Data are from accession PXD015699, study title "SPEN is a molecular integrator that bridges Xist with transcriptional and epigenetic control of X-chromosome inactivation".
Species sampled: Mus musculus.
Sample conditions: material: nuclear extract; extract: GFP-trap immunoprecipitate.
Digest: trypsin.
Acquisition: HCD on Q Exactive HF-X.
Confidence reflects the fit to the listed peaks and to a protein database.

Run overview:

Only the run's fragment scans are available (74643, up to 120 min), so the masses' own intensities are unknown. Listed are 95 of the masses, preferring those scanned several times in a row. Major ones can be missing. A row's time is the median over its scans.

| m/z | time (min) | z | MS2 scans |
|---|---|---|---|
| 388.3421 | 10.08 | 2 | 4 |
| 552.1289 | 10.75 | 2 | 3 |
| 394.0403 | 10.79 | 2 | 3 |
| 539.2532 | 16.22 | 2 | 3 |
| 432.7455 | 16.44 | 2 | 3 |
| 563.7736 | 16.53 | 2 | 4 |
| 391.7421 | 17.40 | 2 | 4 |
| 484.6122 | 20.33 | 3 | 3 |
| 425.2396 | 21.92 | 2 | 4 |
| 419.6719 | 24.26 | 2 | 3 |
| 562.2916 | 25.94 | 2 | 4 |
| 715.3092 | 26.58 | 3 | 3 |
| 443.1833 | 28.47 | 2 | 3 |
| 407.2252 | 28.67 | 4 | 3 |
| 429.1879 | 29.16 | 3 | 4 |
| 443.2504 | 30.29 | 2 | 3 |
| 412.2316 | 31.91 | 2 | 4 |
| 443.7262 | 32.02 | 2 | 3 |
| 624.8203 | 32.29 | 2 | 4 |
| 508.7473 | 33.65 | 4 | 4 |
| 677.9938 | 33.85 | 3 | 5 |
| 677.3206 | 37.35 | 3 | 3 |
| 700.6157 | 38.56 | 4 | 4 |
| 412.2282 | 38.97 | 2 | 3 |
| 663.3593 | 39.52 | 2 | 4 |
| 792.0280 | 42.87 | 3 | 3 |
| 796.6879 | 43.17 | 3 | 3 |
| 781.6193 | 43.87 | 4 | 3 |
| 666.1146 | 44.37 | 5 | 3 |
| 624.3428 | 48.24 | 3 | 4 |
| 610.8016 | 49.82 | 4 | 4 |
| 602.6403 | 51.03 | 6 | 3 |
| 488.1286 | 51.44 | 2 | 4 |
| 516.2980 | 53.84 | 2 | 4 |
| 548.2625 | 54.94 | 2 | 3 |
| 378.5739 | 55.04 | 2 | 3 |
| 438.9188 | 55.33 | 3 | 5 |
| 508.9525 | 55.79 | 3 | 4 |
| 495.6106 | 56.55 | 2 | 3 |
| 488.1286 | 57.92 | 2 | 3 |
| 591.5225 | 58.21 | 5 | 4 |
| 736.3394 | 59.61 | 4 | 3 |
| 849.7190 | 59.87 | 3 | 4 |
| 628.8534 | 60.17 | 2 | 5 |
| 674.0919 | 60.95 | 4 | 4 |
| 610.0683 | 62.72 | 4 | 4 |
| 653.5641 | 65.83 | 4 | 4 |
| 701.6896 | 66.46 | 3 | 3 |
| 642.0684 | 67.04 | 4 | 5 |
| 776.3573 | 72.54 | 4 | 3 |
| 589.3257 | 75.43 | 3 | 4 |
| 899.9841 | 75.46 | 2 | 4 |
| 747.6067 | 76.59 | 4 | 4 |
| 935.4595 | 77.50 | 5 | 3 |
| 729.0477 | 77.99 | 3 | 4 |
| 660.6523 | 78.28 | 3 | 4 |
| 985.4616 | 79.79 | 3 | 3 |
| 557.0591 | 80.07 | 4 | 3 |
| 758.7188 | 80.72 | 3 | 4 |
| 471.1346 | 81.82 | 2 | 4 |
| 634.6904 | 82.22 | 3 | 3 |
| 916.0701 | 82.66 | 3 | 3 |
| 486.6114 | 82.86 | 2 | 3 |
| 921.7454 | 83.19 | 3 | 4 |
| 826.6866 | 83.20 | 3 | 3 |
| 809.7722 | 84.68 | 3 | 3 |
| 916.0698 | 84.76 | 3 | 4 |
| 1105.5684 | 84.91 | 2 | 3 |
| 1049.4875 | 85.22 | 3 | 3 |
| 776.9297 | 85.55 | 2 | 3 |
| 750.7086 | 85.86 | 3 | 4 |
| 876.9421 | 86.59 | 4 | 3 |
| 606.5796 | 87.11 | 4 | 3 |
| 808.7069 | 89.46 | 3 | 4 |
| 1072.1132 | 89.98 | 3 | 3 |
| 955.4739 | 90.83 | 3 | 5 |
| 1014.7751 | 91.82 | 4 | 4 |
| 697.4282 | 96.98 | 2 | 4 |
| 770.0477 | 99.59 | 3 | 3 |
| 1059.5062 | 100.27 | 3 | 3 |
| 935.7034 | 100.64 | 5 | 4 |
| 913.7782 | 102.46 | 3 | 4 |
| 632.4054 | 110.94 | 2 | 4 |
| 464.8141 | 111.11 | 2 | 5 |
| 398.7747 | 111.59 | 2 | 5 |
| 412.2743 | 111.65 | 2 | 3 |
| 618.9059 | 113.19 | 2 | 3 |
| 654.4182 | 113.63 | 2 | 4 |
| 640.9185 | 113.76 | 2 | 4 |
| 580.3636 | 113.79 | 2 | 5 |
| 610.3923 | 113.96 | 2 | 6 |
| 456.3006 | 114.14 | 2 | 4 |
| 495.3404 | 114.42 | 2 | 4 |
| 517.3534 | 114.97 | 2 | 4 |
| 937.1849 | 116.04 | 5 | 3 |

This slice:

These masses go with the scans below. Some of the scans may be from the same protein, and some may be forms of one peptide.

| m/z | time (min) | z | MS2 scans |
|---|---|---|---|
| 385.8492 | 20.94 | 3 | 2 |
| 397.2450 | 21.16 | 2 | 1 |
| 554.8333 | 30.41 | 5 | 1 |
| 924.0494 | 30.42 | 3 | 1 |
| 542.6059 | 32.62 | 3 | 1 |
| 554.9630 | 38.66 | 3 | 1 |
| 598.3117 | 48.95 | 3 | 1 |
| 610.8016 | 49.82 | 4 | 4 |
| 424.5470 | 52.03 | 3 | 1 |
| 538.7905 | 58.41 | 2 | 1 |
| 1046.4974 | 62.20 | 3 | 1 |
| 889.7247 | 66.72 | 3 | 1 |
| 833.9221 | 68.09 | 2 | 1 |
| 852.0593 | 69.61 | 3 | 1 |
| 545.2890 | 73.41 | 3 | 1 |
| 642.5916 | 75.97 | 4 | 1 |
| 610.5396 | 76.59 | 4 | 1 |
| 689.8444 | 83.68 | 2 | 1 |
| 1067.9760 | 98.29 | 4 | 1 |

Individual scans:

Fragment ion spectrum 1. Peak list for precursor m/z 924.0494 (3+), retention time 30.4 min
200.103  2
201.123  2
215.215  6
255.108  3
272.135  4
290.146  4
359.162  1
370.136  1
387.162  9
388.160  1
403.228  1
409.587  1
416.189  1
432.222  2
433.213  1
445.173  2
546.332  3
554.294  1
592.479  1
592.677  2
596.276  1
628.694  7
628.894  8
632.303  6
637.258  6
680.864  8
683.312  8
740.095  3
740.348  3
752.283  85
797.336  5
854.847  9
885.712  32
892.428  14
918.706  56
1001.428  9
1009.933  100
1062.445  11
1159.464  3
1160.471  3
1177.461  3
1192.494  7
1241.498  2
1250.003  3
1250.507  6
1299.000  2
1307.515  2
Proposed sequence: DRDYSDHPSGGSYRDSYESYGNSR (prob. 90%)
Peak assignments:
200.103  2 (?)
201.123  2 (?)
215.215  6 (?)
255.108  3 (b2-NH3)
272.135  4 (b2)
290.146  4 (?)
359.162  1 (a3)
370.136  1 (b3-NH3)
387.162  9 (b3)
388.160  1 (?)
403.228  1 (?)
409.587  1 (?)
416.189  1 (y4-NH3)
432.222  2 (?)
433.213  1 (y4)
445.173  2 (b7++)
546.332  3 (?)
554.294  1 (?)
592.479  1 (?)
592.677  2 (?)
596.276  1 (y5)
628.694  7 (?)
628.894  8 (?)
632.303  6 (?)
637.258  6 (b5)
680.864  8 (?)
683.312  8 (y6)
740.095  3 (?)
740.348  3 (?)
752.283  85 (b6)
797.336  5 (b14++)
854.847  9 (b15++)
885.712  32 (y23+++)
892.428  14 (?)
918.706  56 (?)
1001.428  9 (y18-NH3++)
1009.933  100 (y18++)
1062.445  11 (y9)
1159.464  3 (y10-H2O)
1160.471  3 (y10-H2O isotope)
1177.461  3 (y10)
1192.494  7 (y21++)
1241.498  2 (y22-NH3++)
1250.003  3 (y22++)
1250.507  6 (y22++ isotope)
1299.000  2 (?)
1307.515  2 (?)

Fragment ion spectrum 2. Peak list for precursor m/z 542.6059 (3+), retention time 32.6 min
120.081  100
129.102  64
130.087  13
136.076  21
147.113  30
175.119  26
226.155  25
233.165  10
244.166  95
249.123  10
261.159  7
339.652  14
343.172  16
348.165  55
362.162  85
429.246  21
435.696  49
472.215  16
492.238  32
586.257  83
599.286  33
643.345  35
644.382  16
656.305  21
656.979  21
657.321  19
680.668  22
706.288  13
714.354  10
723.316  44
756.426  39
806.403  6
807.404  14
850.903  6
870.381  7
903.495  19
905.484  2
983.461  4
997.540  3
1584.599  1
Proposed sequence: RADENHFLVDNAPK (prob. 99%)
Peak assignments:
120.081  100 (imm. F)
129.102  64 (y1-H2O)
130.087  13 (y1-NH3)
136.076  21 (?)
147.113  30 (y1)
175.119  26 (?)
226.155  25 (y2-H2O)
233.165  10 (int. FL-CO)
244.166  95 (y2)
249.123  10 (?)
261.159  7 (int. FL)
339.652  14 (?)
343.172  16 (b3)
348.165  55 (?)
362.162  85 (b6++)
429.246  21 (y4)
435.696  49 (b7++)
472.215  16 (b4)
492.238  32 (b8++)
586.257  83 (b5)
599.286  33 (b10++)
643.345  35 (y6)
644.382  16 (?)
656.305  21 (b11++)
656.979  21 (?)
657.321  19 (?)
680.668  22 (?)
706.288  13 (b6-NH3)
714.354  10 (?)
723.316  44 (b6)
756.426  39 (y7)
806.403  6 (?)
807.404  14 (?)
850.903  6 (?)
870.381  7 (b7)
903.495  19 (y8)
905.484  2 (?)
983.461  4 (b8)
997.540  3 (?)
1584.599  1 (?)

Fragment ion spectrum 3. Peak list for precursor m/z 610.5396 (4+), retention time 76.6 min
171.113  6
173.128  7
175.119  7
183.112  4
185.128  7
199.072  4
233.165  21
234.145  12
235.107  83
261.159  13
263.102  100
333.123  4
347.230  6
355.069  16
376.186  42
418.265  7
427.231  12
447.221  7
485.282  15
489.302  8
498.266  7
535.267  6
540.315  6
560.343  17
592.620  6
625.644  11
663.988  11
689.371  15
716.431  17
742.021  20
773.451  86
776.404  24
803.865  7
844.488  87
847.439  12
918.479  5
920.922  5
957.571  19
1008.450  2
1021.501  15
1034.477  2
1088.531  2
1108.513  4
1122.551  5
Proposed sequence: no reliable match
Several fragments fit a peptide of similar m/z: DFLAGGVAAAISK (2+, m/z 610.34): y2 234.15, b2 263.10, y3 347.23, b3 376.19, y4 418.27, b4 447.22, y5 489.30, y6 560.34, y8 716.43, y9 773.45, y10 844.49, y11 957.57

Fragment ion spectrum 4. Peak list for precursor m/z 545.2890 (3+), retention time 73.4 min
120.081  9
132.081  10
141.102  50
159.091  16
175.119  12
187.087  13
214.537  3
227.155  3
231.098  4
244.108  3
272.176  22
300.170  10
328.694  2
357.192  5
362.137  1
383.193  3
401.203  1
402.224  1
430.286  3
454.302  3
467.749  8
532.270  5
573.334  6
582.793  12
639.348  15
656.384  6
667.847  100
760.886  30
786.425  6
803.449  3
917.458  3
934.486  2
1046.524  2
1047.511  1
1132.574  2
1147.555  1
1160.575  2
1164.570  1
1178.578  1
Proposed sequence: LWGLTEMFPERVR (prob. 99%)
Peak assignments:
120.081  9 (imm. F)
132.081  10 (?)
141.102  50 (?)
159.091  16 (imm. W)
175.119  12 (y1)
187.087  13 (?)
214.537  3 (?)
227.155  3 (?)
231.098  4 (int. TE)
244.108  3 (int. WG)
272.176  22 (a2)
300.170  10 (b2)
328.694  2 (y5++)
357.192  5 (b3)
362.137  1 (int. TEM)
383.193  3 (?)
401.203  1 (int. GLTE)
402.224  1 (y6++)
430.286  3 (y3)
454.302  3 (?)
467.749  8 (y7++)
532.270  5 (y8++)
573.334  6 (?)
582.793  12 (y9++)
639.348  15 (?)
656.384  6 (y5)
667.847  100 (y11++)
760.886  30 (y12++)
786.425  6 (y6-NH3)
803.449  3 (y6)
917.458  3 (y7-NH3)
934.486  2 (y7)
1046.524  2 (?)
1047.511  1 (?)
1132.574  2 (?)
1147.555  1 (y9-NH3)
1160.575  2 (?)
1164.570  1 (y9)
1178.578  1 (?)

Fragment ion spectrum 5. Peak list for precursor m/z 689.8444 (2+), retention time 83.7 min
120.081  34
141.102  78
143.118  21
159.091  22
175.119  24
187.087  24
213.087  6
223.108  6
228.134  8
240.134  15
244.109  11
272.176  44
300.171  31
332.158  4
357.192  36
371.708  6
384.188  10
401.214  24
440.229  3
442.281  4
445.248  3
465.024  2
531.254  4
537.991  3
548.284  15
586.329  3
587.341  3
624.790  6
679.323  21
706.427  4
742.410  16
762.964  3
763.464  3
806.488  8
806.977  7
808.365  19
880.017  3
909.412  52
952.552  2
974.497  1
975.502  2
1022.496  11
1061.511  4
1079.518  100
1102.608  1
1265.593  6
Relative to scan 4, this peptide measures about 255.17 Da lighter. Recurring here: scan 4's b2, b3 and y1. Moved by the same mass: scan 4's y5 to 401.21 (y3 here), y6 to 548.28 (y4 here), y7 to 679.32 (y5 here), y9 to 909.41 (y7 here).
Proposed sequence: LWGLTEMFPER (prob. 99%)
Peak assignments:
120.081  34 (imm. F)
141.102  78 (?)
143.118  21 (?)
159.091  22 (imm. W)
175.119  24 (y1)
187.087  24 (?)
213.087  6 (?)
223.108  6 (?)
228.134  8 (?)
240.134  15 (?)
244.109  11 (int. WG)
272.176  44 (a2)
300.171  31 (b2)
332.158  4 (?)
357.192  36 (b3)
371.708  6 (?)
384.188  10 (y3-NH3)
401.214  24 (y3)
440.229  3 (?)
442.281  4 (?)
445.248  3 (?)
465.024  2 (?)
531.254  4 (y4-NH3)
537.991  3 (?)
548.284  15 (y4)
586.329  3 (?)
587.341  3 (?)
624.790  6 (y10-NH3++)
679.323  21 (y5)
706.427  4 (?)
742.410  16 (?)
762.964  3 (?)
763.464  3 (?)
806.488  8 (?)
806.977  7 (?)
808.365  19 (y6)
880.017  3 (?)
909.412  52 (y7)
952.552  2 (?)
974.497  1 (?)
975.502  2 (?)
1022.496  11 (y8)
1061.511  4 (y9-H2O)
1079.518  100 (y9)
1102.608  1 (?)
1265.593  6 (y10)

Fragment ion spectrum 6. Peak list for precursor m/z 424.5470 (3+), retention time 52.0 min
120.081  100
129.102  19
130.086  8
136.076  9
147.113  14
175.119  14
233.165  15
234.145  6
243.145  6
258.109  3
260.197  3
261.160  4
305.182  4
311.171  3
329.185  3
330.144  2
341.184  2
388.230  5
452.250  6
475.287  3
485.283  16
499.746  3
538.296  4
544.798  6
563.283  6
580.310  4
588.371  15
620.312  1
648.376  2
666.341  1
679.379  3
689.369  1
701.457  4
Proposed sequence: STGEAFVQFASK (prob. 99%)
Peak assignments:
120.081  100 (imm. F)
129.102  19 (y1-H2O)
130.086  8 (y1-NH3)
136.076  9 (?)
147.113  14 (y1)
175.119  14 (?)
233.165  15 (?)
234.145  6 (y2)
243.145  6 (?)
258.109  3 (int. GEA)
260.197  3 (?)
261.160  4 (?)
305.182  4 (y3)
311.171  3 (?)
329.185  3 (?)
330.144  2 (?)
341.184  2 (?)
388.230  5 (?)
452.250  6 (y4)
475.287  3 (?)
485.283  16 (?)
499.746  3 (?)
538.296  4 (?)
544.798  6 (?)
563.283  6 (y5-NH3)
580.310  4 (y5)
588.371  15 (?)
620.312  1 (?)
648.376  2 (?)
666.341  1 (?)
679.379  3 (y6)
689.369  1 (?)
701.457  4 (?)

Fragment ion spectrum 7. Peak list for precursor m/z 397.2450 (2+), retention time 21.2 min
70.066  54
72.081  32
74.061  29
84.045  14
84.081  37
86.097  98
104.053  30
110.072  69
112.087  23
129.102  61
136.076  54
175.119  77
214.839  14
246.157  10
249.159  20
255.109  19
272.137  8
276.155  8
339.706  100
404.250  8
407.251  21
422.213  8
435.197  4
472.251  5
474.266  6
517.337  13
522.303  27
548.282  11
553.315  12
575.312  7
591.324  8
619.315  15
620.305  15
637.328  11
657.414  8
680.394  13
Proposed sequence: IYLGLSK (prob. 75%)
Peak assignments:
70.066  54 (?)
72.081  32 (?)
74.061  29 (?)
84.045  14 (?)
84.081  37 (imm. K-NH3)
86.097  98 (imm. L/I)
104.053  30 (?)
110.072  69 (?)
112.087  23 (?)
129.102  61 (y1-H2O)
136.076  54 (imm. Y)
175.119  77 (?)
214.839  14 (?)
246.157  10 (?)
249.159  20 (a2)
255.109  19 (?)
272.137  8 (?)
276.155  8 (?)
339.706  100 (?)
404.250  8 (y4)
407.251  21 (?)
422.213  8 (?)
435.197  4 (?)
472.251  5 (?)
474.266  6 (?)
517.337  13 (y5)
522.303  27 (?)
548.282  11 (?)
553.315  12 (?)
575.312  7 (?)
591.324  8 (?)
619.315  15 (?)
620.305  15 (?)
637.328  11 (?)
657.414  8 (?)
680.394  13 (y6)

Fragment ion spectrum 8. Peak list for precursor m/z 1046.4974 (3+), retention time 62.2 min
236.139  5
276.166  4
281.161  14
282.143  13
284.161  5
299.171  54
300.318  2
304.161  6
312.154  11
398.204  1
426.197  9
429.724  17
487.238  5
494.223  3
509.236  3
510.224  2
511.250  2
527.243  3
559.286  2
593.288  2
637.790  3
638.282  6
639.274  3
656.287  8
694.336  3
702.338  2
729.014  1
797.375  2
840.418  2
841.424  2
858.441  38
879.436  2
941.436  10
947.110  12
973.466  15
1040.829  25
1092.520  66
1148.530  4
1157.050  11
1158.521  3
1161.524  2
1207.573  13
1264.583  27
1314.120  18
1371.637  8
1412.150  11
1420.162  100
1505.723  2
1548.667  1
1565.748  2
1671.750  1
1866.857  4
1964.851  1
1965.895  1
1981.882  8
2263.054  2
Proposed sequence: QAVPDVNTEPSQNEQIIWDDPTAREER (prob. 99%)
Peak assignments:
236.139  5 (?)
276.166  4 (?)
281.161  14 (b3-H2O)
282.143  13 (b3-NH3)
284.161  5 (?)
299.171  54 (b3)
300.318  2 (?)
304.161  6 (y2)
312.154  11 (int. VPD)
398.204  1 (?)
426.197  9 (int. PDVN)
429.724  17 (y7++)
487.238  5 (y8++)
494.223  3 (b5-NH3)
509.236  3 (?)
510.224  2 (?)
511.250  2 (b5)
527.243  3 (int. PDVNT)
559.286  2 (?)
593.288  2 (b6-NH3)
637.790  3 (y10++)
638.282  6 (?)
639.274  3 (?)
656.287  8 (int. PDVNTE)
694.336  3 (y11++)
702.338  2 (?)
729.014  1 (?)
797.375  2 (?)
840.418  2 (?)
841.424  2 (?)
858.441  38 (y7)
879.436  2 (?)
941.436  10 (?)
947.110  12 (y24+++)
973.466  15 (y8)
1040.829  25 (p-NH3+++)
1092.520  66 (y18++)
1148.530  4 (y19-NH3++)
1157.050  11 (y19++)
1158.521  3 (?)
1161.524  2 (?)
1207.573  13 (y20++)
1264.583  27 (y21++)
1314.120  18 (y22++)
1371.637  8 (y23++)
1412.150  11 (?)
1420.162  100 (y24++)
1505.723  2 (?)
1548.667  1 (?)
1565.748  2 (?)
1671.750  1 (?)
1866.857  4 (?)
1964.851  1 (?)
1965.895  1 (?)
1981.882  8 (?)
2263.054  2 (?)

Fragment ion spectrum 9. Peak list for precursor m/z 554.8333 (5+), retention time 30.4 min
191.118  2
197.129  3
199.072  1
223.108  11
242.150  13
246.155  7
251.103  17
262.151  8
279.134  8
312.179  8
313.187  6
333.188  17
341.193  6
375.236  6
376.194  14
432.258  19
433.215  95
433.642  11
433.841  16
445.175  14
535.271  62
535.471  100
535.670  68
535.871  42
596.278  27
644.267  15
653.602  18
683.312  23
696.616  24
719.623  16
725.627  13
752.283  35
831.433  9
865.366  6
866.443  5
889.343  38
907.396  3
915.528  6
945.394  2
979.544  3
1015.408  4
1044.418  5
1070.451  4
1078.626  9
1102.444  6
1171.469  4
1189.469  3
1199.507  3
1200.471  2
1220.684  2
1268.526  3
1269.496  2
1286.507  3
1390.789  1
Same neutral mass as scan 1, in a different charge state and at about the same time. Shared peaks include scan 1's b6, b7++, y4, y5 and y6.
Proposed sequence: DRDYSDHPSGGSYRDSYESYGNSR (prob. 90%)
Peak assignments:
191.118  2 (?)
197.129  3 (?)
199.072  1 (?)
223.108  11 (?)
242.150  13 (?)
246.155  7 (?)
251.103  17 (?)
262.151  8 (y2)
279.134  8 (?)
312.179  8 (?)
313.187  6 (?)
333.188  17 (?)
341.193  6 (?)
375.236  6 (?)
376.194  14 (y3)
432.258  19 (?)
433.215  95 (y4)
433.642  11 (?)
433.841  16 (?)
445.175  14 (b7++)
535.271  62 (?)
535.471  100 (?)
535.670  68 (?)
535.871  42 (?)
596.278  27 (y5)
644.267  15 (?)
653.602  18 (b17+++)
683.312  23 (y6)
696.616  24 (b18+++)
719.623  16 (?)
725.627  13 (b19+++)
752.283  35 (b6)
831.433  9 (?)
865.366  6 (?)
866.443  5 (?)
889.343  38 (b7)
907.396  3 (?)
915.528  6 (?)
945.394  2 (?)
979.544  3 (?)
1015.408  4 (?)
1044.418  5 (b18++)
1070.451  4 (?)
1078.626  9 (?)
1102.444  6 (y20-NH3++)
1171.469  4 (?)
1189.469  3 (b21-NH3++)
1199.507  3 (?)
1200.471  2 (?)
1220.684  2 (?)
1268.526  3 (?)
1269.496  2 (?)
1286.507  3 (?)
1390.789  1 (?)

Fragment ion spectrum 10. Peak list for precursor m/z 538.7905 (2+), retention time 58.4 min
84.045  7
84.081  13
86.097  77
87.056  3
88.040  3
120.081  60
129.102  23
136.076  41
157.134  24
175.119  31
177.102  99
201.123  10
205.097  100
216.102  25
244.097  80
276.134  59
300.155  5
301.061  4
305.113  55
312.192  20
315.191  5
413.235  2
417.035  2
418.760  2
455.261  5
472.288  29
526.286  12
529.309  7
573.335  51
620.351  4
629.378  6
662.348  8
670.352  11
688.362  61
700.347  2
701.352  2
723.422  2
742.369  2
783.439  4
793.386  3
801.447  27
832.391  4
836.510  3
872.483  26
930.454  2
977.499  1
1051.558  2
Proposed sequence: GFALDTPSLR (prob. 99%)
Peak assignments:
84.045  7 (?)
84.081  13 (?)
86.097  77 (imm. L/I)
87.056  3 (?)
88.040  3 (imm. D)
120.081  60 (imm. F)
129.102  23 (?)
136.076  41 (?)
157.134  24 (?)
175.119  31 (y1)
177.102  99 (a2)
201.123  10 (int. SL)
205.097  100 (b2)
216.102  25 (?)
244.097  80 (?)
276.134  59 (b3)
300.155  5 (int. ALD)
301.061  4 (?)
305.113  55 (?)
312.192  20 (?)
315.191  5 (?)
413.235  2 (?)
417.035  2 (?)
418.760  2 (?)
455.261  5 (y4-NH3)
472.288  29 (y4)
526.286  12 (?)
529.309  7 (?)
573.335  51 (y5)
620.351  4 (?)
629.378  6 (?)
662.348  8 (?)
670.352  11 (y6-H2O)
688.362  61 (y6)
700.347  2 (?)
701.352  2 (?)
723.422  2 (?)
742.369  2 (?)
783.439  4 (y7-H2O)
793.386  3 (?)
801.447  27 (y7)
832.391  4 (?)
836.510  3 (?)
872.483  26 (y8)
930.454  2 (?)
977.499  1 (?)
1051.558  2 (?)

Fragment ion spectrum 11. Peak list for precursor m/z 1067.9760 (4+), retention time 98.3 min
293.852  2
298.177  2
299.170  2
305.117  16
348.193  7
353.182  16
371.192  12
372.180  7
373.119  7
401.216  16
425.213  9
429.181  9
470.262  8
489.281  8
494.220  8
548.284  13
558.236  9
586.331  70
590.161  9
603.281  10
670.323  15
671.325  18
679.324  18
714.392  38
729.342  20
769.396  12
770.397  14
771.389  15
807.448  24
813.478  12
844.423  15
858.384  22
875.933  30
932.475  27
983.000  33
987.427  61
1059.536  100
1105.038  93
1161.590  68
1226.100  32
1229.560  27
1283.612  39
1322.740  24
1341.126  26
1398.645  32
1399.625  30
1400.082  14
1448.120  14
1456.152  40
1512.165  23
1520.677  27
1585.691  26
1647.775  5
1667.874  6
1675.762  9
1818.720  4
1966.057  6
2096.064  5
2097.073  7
Relative to scan 5, this peptide measures about 2890.20 Da heavier. Shared peaks include that scan's y3, y4 and y5.
Proposed sequence: AEAEKAEEELEEDDDDELDETLSERLWGLTEMFPER (prob. 90%)
Peak assignments:
293.852  2 (?)
298.177  2 (?)
299.170  2 (?)
305.117  16 (?)
348.193  7 (?)
353.182  16 (?)
371.192  12 (?)
372.180  7 (int. EEL)
373.119  7 (?)
401.216  16 (y3)
425.213  9 (?)
429.181  9 (?)
470.262  8 (?)
489.281  8 (?)
494.220  8 (b9++)
548.284  13 (y4)
558.236  9 (?)
586.331  70 (?)
590.161  9 (?)
603.281  10 (?)
670.323  15 (?)
671.325  18 (?)
679.324  18 (y5)
714.392  38 (?)
729.342  20 (b7)
769.396  12 (?)
770.397  14 (?)
771.389  15 (?)
807.448  24 (?)
813.478  12 (?)
844.423  15 (?)
858.384  22 (b8)
875.933  30 (y14++)
932.475  27 (y15++)
983.000  33 (y16++)
987.427  61 (b9)
1059.536  100 (?)
1105.038  93 (y18++)
1161.590  68 (?)
1226.100  32 (y20++)
1229.560  27 (b11)
1283.612  39 (y21++)
1322.740  24 (?)
1341.126  26 (y22++)
1398.645  32 (y23++)
1399.625  30 (?)
1400.082  14 (?)
1448.120  14 (?)
1456.152  40 (y24++)
1512.165  23 (y25-NH3++)
1520.677  27 (y25++)
1585.691  26 (?)
1647.775  5 (?)
1667.874  6 (?)
1675.762  9 (?)
1818.720  4 (b16)
1966.057  6 (?)
2096.064  5 (?)
2097.073  7 (?)

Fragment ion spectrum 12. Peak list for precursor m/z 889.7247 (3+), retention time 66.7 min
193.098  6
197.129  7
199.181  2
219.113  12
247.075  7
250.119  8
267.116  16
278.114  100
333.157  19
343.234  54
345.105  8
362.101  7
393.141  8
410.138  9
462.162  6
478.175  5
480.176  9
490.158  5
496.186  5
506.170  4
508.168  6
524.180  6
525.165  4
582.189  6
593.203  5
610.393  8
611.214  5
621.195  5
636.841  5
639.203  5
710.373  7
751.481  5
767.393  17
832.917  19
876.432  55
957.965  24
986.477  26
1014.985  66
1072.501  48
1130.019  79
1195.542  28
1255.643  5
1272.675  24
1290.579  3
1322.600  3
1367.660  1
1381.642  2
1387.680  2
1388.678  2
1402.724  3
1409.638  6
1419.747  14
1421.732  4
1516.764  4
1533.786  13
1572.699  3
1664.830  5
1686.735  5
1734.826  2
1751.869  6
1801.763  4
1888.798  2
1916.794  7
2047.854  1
Proposed sequence: GGYMDDGGYSMNFNMSSSRGPLPVK (prob. 99%)
Peak assignments:
193.098  6 (?)
197.129  7 (int. PV)
199.181  2 (?)
219.113  12 (?)
247.075  7 (int. MD)
250.119  8 (a3)
267.116  16 (?)
278.114  100 (b3)
333.157  19 (?)
343.234  54 (y3)
345.105  8 (int. DDGG)
362.101  7 (int. MDD)
393.141  8 (int. DGGY)
410.138  9 (int. YMD)
462.162  6 (?)
478.175  5 (?)
480.176  9 (?)
490.158  5 (?)
496.186  5 (a5)
506.170  4 (b5-H2O)
508.168  6 (?)
524.180  6 (b5)
525.165  4 (int. YMDD)
582.189  6 (?)
593.203  5 (?)
610.393  8 (y6)
611.214  5 (a6)
621.195  5 (b6-H2O)
636.841  5 (y12++)
639.203  5 (b6)
710.373  7 (y13++)
751.481  5 (?)
767.393  17 (y14++)
832.917  19 (y15++)
876.432  55 (y16++)
957.965  24 (y17++)
986.477  26 (y18++)
1014.985  66 (y19++)
1072.501  48 (y20++)
1130.019  79 (y21++)
1195.542  28 (y22++)
1255.643  5 (y12-NH3)
1272.675  24 (y12)
1290.579  3 (?)
1322.600  3 (?)
1367.660  1 (?)
1381.642  2 (?)
1387.680  2 (?)
1388.678  2 (?)
1402.724  3 (y13-NH3)
1409.638  6 (?)
1419.747  14 (y13)
1421.732  4 (?)
1516.764  4 (y14-NH3)
1533.786  13 (y14)
1572.699  3 (?)
1664.830  5 (y15)
1686.735  5 (?)
1734.826  2 (y16-NH3)
1751.869  6 (y16)
1801.763  4 (?)
1888.798  2 (?)
1916.794  7 (?)
2047.854  1 (?)

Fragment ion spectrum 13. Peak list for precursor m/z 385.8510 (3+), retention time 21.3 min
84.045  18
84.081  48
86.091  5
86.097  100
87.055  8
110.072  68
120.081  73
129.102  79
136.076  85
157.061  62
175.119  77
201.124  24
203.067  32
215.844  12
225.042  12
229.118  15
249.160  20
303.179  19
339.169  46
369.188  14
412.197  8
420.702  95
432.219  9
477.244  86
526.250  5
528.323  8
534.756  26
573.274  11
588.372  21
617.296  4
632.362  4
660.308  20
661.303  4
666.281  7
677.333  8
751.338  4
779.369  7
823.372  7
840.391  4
Proposed sequence: SDLYSSGRDR (prob. 99%)
Peak assignments:
84.045  18 (?)
84.081  48 (?)
86.091  5 (?)
86.097  100 (imm. L/I)
87.055  8 (?)
110.072  68 (?)
120.081  73 (?)
129.102  79 (?)
136.076  85 (imm. Y)
157.061  62 (?)
175.119  77 (y1)
201.124  24 (int. DL-CO)
203.067  32 (b2)
215.844  12 (?)
225.042  12 (?)
229.118  15 (int. DL)
249.160  20 (?)
303.179  19 (?)
339.169  46 (y6++)
369.188  14 (?)
412.197  8 (?)
420.702  95 (y7++)
432.219  9 (?)
477.244  86 (y8++)
526.250  5 (?)
528.323  8 (?)
534.756  26 (y9++)
573.274  11 (y5-NH3)
588.372  21 (?)
617.296  4 (?)
632.362  4 (?)
660.308  20 (y6-NH3)
661.303  4 (?)
666.281  7 (?)
677.333  8 (y6)
751.338  4 (?)
779.369  7 (?)
823.372  7 (y7-NH3)
840.391  4 (y7)

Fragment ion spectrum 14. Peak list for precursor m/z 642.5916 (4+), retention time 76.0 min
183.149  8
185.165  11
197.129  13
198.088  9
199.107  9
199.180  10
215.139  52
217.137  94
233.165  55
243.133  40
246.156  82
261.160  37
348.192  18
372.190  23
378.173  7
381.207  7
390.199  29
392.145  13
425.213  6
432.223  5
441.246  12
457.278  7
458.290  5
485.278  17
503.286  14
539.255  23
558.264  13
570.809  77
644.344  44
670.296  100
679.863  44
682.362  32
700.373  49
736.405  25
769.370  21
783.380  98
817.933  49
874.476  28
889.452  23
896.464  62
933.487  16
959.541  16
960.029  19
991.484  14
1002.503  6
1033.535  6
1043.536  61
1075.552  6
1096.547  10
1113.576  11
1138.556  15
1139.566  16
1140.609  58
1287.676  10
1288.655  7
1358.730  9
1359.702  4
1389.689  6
Proposed sequence: MIGSGGFGLIYLAFPTNKPNKDAR (prob. 90%)
Peak assignments:
183.149  8 (?)
185.165  11 (?)
197.129  13 (?)
198.088  9 (?)
199.107  9 (int. PT)
199.180  10 (?)
215.139  52 (?)
217.137  94 (a2)
233.165  55 (?)
243.133  40 (?)
246.156  82 (y2)
261.160  37 (?)
348.192  18 (int. YLA)
372.190  23 (?)
378.173  7 (?)
381.207  7 (?)
390.199  29 (?)
392.145  13 (?)
425.213  6 (?)
432.223  5 (?)
441.246  12 (int. PTNK)
457.278  7 (?)
458.290  5 (?)
485.278  17 (?)
503.286  14 (?)
539.255  23 (?)
558.264  13 (?)
570.809  77 (y10++)
644.344  44 (y11++)
670.296  100 (?)
679.863  44 (y12++)
682.362  32 (y6-H2O)
700.373  49 (y6)
736.405  25 (y13++)
769.370  21 (?)
783.380  98 (?)
817.933  49 (y14++)
874.476  28 (y15++)
889.452  23 (?)
896.464  62 (?)
933.487  16 (b10)
959.541  16 (?)
960.029  19 (?)
991.484  14 (?)
1002.503  6 (?)
1033.535  6 (?)
1043.536  61 (?)
1075.552  6 (?)
1096.547  10 (b11)
1113.576  11 (?)
1138.556  15 (?)
1139.566  16 (?)
1140.609  58 (y10)
1287.676  10 (y11)
1288.655  7 (?)
1358.730  9 (y12)
1359.702  4 (?)
1389.689  6 (?)

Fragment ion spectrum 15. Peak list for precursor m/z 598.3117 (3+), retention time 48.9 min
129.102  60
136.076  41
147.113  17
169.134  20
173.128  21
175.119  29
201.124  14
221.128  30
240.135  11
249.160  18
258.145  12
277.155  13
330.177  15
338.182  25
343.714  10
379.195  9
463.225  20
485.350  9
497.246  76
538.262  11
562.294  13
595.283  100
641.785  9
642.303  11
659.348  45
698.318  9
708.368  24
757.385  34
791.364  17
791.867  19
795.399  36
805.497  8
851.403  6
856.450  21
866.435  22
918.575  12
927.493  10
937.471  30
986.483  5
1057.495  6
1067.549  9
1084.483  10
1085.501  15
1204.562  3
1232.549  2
Proposed sequence: KQSELNGVAASLGAEYR (prob. 99%)
Peak assignments:
129.102  60 (?)
136.076  41 (imm. Y)
147.113  17 (?)
169.134  20 (?)
173.128  21 (int. SL-CO)
175.119  29 (y1)
201.124  14 (int. SL)
221.128  30 (?)
240.135  11 (b2-NH3)
249.160  18 (?)
258.145  12 (int. SLG)
277.155  13 (?)
330.177  15 (?)
338.182  25 (y2)
343.714  10 (?)
379.195  9 (b7++)
463.225  20 (?)
485.350  9 (?)
497.246  76 (?)
538.262  11 (y4)
562.294  13 (?)
595.283  100 (y5)
641.785  9 (?)
642.303  11 (?)
659.348  45 (?)
698.318  9 (?)
708.368  24 (y6)
757.385  34 (b7)
791.364  17 (?)
791.867  19 (?)
795.399  36 (y7)
805.497  8 (?)
851.403  6 (?)
856.450  21 (b8)
866.435  22 (y8)
918.575  12 (?)
927.493  10 (b9)
937.471  30 (y9)
986.483  5 (?)
1057.495  6 (?)
1067.549  9 (b11-H2O)
1084.483  10 (?)
1085.501  15 (?)
1204.562  3 (?)
1232.549  2 (?)
Looks chimeric with: RGAPDPRVDDDSLGEFPVSNSR (4+, m/z 597.29): y4 463.23, b5 497.25, y5 562.29, y6 659.35

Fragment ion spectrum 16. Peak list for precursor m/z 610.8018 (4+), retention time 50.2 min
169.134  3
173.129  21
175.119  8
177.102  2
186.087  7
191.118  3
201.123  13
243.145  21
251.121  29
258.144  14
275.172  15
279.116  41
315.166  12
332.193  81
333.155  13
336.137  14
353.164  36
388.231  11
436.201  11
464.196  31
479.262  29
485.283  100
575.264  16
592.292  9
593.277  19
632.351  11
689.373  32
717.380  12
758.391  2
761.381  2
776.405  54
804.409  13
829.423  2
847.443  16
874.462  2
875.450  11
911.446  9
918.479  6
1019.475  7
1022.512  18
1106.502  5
Proposed sequence: no confident match

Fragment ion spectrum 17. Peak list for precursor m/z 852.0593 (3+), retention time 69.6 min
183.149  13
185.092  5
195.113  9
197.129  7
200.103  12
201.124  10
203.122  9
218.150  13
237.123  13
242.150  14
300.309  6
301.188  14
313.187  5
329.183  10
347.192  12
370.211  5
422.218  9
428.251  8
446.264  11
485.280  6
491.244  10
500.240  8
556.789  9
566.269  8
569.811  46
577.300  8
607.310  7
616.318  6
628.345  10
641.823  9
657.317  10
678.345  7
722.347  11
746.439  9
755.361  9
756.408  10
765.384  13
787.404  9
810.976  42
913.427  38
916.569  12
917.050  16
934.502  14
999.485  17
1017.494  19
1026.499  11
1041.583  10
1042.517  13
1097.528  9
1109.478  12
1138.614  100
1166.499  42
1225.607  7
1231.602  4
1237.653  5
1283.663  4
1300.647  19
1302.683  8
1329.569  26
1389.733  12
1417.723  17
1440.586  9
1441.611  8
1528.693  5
Proposed sequence: LQQADEDLLAQYGNDDSTMVEAK (prob. 99%)
Peak assignments:
183.149  13 (?)
185.092  5 (?)
195.113  9 (?)
197.129  7 (?)
200.103  12 (?)
201.124  10 (y2-NH3)
203.122  9 (?)
218.150  13 (y2)
237.123  13 (?)
242.150  14 (b2)
300.309  6 (?)
301.188  14 (?)
313.187  5 (int. LAQ)
329.183  10 (y3-H2O)
347.192  12 (y3)
370.211  5 (b3)
422.218  9 (?)
428.251  8 (y4-H2O)
446.264  11 (y4)
485.280  6 (?)
491.244  10 (?)
500.240  8 (?)
556.789  9 (?)
566.269  8 (?)
569.811  46 (?)
577.300  8 (y5)
607.310  7 (?)
616.318  6 (?)
628.345  10 (?)
641.823  9 (?)
657.317  10 (?)
678.345  7 (y6)
722.347  11 (?)
746.439  9 (?)
755.361  9 (?)
756.408  10 (?)
765.384  13 (y7)
787.404  9 (?)
810.976  42 (?)
913.427  38 (b8)
916.569  12 (?)
917.050  16 (?)
934.502  14 (?)
999.485  17 (?)
1017.494  19 (?)
1026.499  11 (b9)
1041.583  10 (?)
1042.517  13 (?)
1097.528  9 (?)
1109.478  12 (y10)
1138.614  100 (?)
1166.499  42 (y11)
1225.607  7 (b11)
1231.602  4 (?)
1237.653  5 (?)
1283.663  4 (?)
1300.647  19 (?)
1302.683  8 (?)
1329.569  26 (y12)
1389.733  12 (?)
1417.723  17 (?)
1440.586  9 (y13-NH3)
1441.611  8 (?)
1528.693  5 (?)
Looks chimeric with: RETIQQSSSLTSVPPTTFSLTFK (3+, m/z 852.45): b5 628.35, b9 1017.49, y10 1138.61, b13 1417.72

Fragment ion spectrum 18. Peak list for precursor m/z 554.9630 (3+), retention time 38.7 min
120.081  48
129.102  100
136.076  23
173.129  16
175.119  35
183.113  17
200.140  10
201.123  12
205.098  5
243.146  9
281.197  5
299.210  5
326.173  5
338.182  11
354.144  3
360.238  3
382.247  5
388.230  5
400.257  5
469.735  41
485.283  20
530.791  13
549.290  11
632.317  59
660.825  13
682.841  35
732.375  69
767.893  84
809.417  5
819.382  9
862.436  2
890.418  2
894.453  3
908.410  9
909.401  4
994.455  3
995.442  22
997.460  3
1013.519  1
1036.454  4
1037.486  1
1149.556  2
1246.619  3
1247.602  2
Proposed sequence: KAVTPLDMNRFQSR (prob. 90%)
Peak assignments:
120.081  48 (imm. F)
129.102  100 (?)
136.076  23 (?)
173.129  16 (int. VT-CO)
175.119  35 (y1)
183.113  17 (b2-NH3)
200.140  10 (b2)
201.123  12 (int. VT)
205.098  5 (?)
243.146  9 (?)
281.197  5 (b3-H2O)
299.210  5 (b3)
326.173  5 (int. PLD)
338.182  11 (?)
354.144  3 (?)
360.238  3 (?)
382.247  5 (b4-H2O)
388.230  5 (?)
400.257  5 (b4)
469.735  41 (y7++)
485.283  20 (?)
530.791  13 (?)
549.290  11 (p-NH3+++)
632.317  59 (y10++)
660.825  13 (?)
682.841  35 (y11++)
732.375  69 (y12++)
767.893  84 (y13++)
809.417  5 (?)
819.382  9 (?)
862.436  2 (?)
890.418  2 (?)
894.453  3 (?)
908.410  9 (?)
909.401  4 (?)
994.455  3 (?)
995.442  22 (?)
997.460  3 (?)
1013.519  1 (?)
1036.454  4 (y8-NH3)
1037.486  1 (?)
1149.556  2 (y9-NH3)
1246.619  3 (?)
1247.602  2 (?)

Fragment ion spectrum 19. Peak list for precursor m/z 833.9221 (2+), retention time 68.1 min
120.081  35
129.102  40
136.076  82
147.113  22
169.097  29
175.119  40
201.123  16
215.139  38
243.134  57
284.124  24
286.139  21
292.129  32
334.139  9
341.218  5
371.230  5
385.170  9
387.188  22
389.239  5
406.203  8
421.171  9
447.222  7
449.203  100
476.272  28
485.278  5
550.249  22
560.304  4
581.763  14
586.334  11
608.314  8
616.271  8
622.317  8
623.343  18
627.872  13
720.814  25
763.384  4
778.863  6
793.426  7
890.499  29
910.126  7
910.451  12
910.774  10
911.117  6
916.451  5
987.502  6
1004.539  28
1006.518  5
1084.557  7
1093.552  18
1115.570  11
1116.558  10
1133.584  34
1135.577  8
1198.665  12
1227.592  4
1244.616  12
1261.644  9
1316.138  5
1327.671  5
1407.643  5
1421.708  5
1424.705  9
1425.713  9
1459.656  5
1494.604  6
Proposed sequence: LEYQENGPLFSELK (prob. 99%)
Peak assignments:
120.081  35 (imm. F)
129.102  40 (y1-H2O)
136.076  82 (imm. Y)
147.113  22 (y1)
169.097  29 (?)
175.119  40 (?)
201.123  16 (?)
215.139  38 (a2)
243.134  57 (b2)
284.124  24 (?)
286.139  21 (?)
292.129  32 (int. YQ)
334.139  9 (?)
341.218  5 (?)
371.230  5 (y3-H2O)
385.170  9 (?)
387.188  22 (?)
389.239  5 (y3)
406.203  8 (?)
421.171  9 (int. EYQ)
447.222  7 (?)
449.203  100 (?)
476.272  28 (y4)
485.278  5 (?)
550.249  22 (?)
560.304  4 (?)
581.763  14 (?)
586.334  11 (?)
608.314  8 (?)
616.271  8 (?)
622.317  8 (y11-H2O++)
623.343  18 (y5)
627.872  13 (?)
720.814  25 (?)
763.384  4 (?)
778.863  6 (?)
793.426  7 (?)
890.499  29 (y8)
910.126  7 (?)
910.451  12 (?)
910.774  10 (?)
911.117  6 (?)
916.451  5 (?)
987.502  6 (?)
1004.539  28 (y9)
1006.518  5 (?)
1084.557  7 (?)
1093.552  18 (?)
1115.570  11 (y10-H2O)
1116.558  10 (y10-NH3)
1133.584  34 (y10)
1135.577  8 (?)
1198.665  12 (?)
1227.592  4 (?)
1244.616  12 (y11-NH3)
1261.644  9 (y11)
1316.138  5 (?)
1327.671  5 (?)
1407.643  5 (b12)
1421.708  5 (?)
1424.705  9 (y12)
1425.713  9 (y12 isotope)
1459.656  5 (?)
1494.604  6 (?)

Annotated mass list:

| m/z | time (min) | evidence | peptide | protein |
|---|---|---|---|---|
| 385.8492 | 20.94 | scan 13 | SDLYSSGRDR | Rbmxl1 (or a close relative) |
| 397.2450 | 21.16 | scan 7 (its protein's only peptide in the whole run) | IYLGLSK (uncertain) | Smarca1, if the peptide is right (rests on one peptide) |
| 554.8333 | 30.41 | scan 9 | DRDYSDHPSGGSYRDSYESYGNSR | Rbmxl1 (or a close relative) |
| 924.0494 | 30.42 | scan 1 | DRDYSDHPSGGSYRDSYESYGNSR | Rbmxl1 (or a close relative) |
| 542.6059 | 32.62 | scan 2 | RADENHFLVDNAPK | Topbp1 |
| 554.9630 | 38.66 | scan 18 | KAVTPLDMNRFQSR | Topbp1 |
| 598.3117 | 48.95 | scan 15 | KQSELNGVAASLGAEYR | Topbp1 |
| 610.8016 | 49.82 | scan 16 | unassigned | - |
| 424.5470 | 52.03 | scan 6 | STGEAFVQFASK | Hnrnph3 |
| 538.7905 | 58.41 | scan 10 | GFALDTPSLR | Epop |
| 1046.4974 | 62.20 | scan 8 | QAVPDVNTEPSQNEQIIWDDPTAREER | Topbp1 |
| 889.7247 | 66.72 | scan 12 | GGYMDDGGYSMNFNMSSSRGPLPVK | Rbmxl1 |
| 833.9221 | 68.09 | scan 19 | LEYQENGPLFSELK | Vrk2 |
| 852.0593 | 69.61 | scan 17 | LQQADEDLLAQYGNDDSTMVEAK | Topbp1 |
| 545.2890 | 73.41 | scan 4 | LWGLTEMFPERVR | Tomm22 |
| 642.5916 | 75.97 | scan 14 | MIGSGGFGLIYLAFPTNKPNKDAR | Vrk2 |
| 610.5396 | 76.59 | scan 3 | unassigned | - |
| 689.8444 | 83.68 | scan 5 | LWGLTEMFPER | Tomm22 |
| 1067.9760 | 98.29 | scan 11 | AEAEKAEEELEEDDDDELDETLSERLWGLTEMFPER | Tomm22 |

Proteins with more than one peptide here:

- Scans 1, 9, 12 and 13: 3 peptides of RNA binding motif protein, X-linked-like-1 (Rbmxl1, Q91VM5). These scans cover residues 123-147, 266-289 and 329-338 of its 388 residues. 2 of the peptides could also come from a close relative.
- Scans 2, 8, 15, 17 and 18: 5 peptides of DNA topoisomerase 2-binding protein 1 (Topbp1, Q6ZQF0). These scans cover residues 481-503, 733-746, 779-792, 921-937 and 1130-1156 of its 1515 residues.
- Scans 4, 5 and 11: 3 peptides of Mitochondrial import receptor subunit TOM22 homolog (Tomm22, Q9CPQ3). These scans cover residues 23-60 of its 142 residues.
- Scans 14 and 19: 2 peptides of Serine/threonine-protein kinase VRK2 (Vrk2, Q8BN21). These scans cover residues 34-57 and 62-75 of its 503 residues.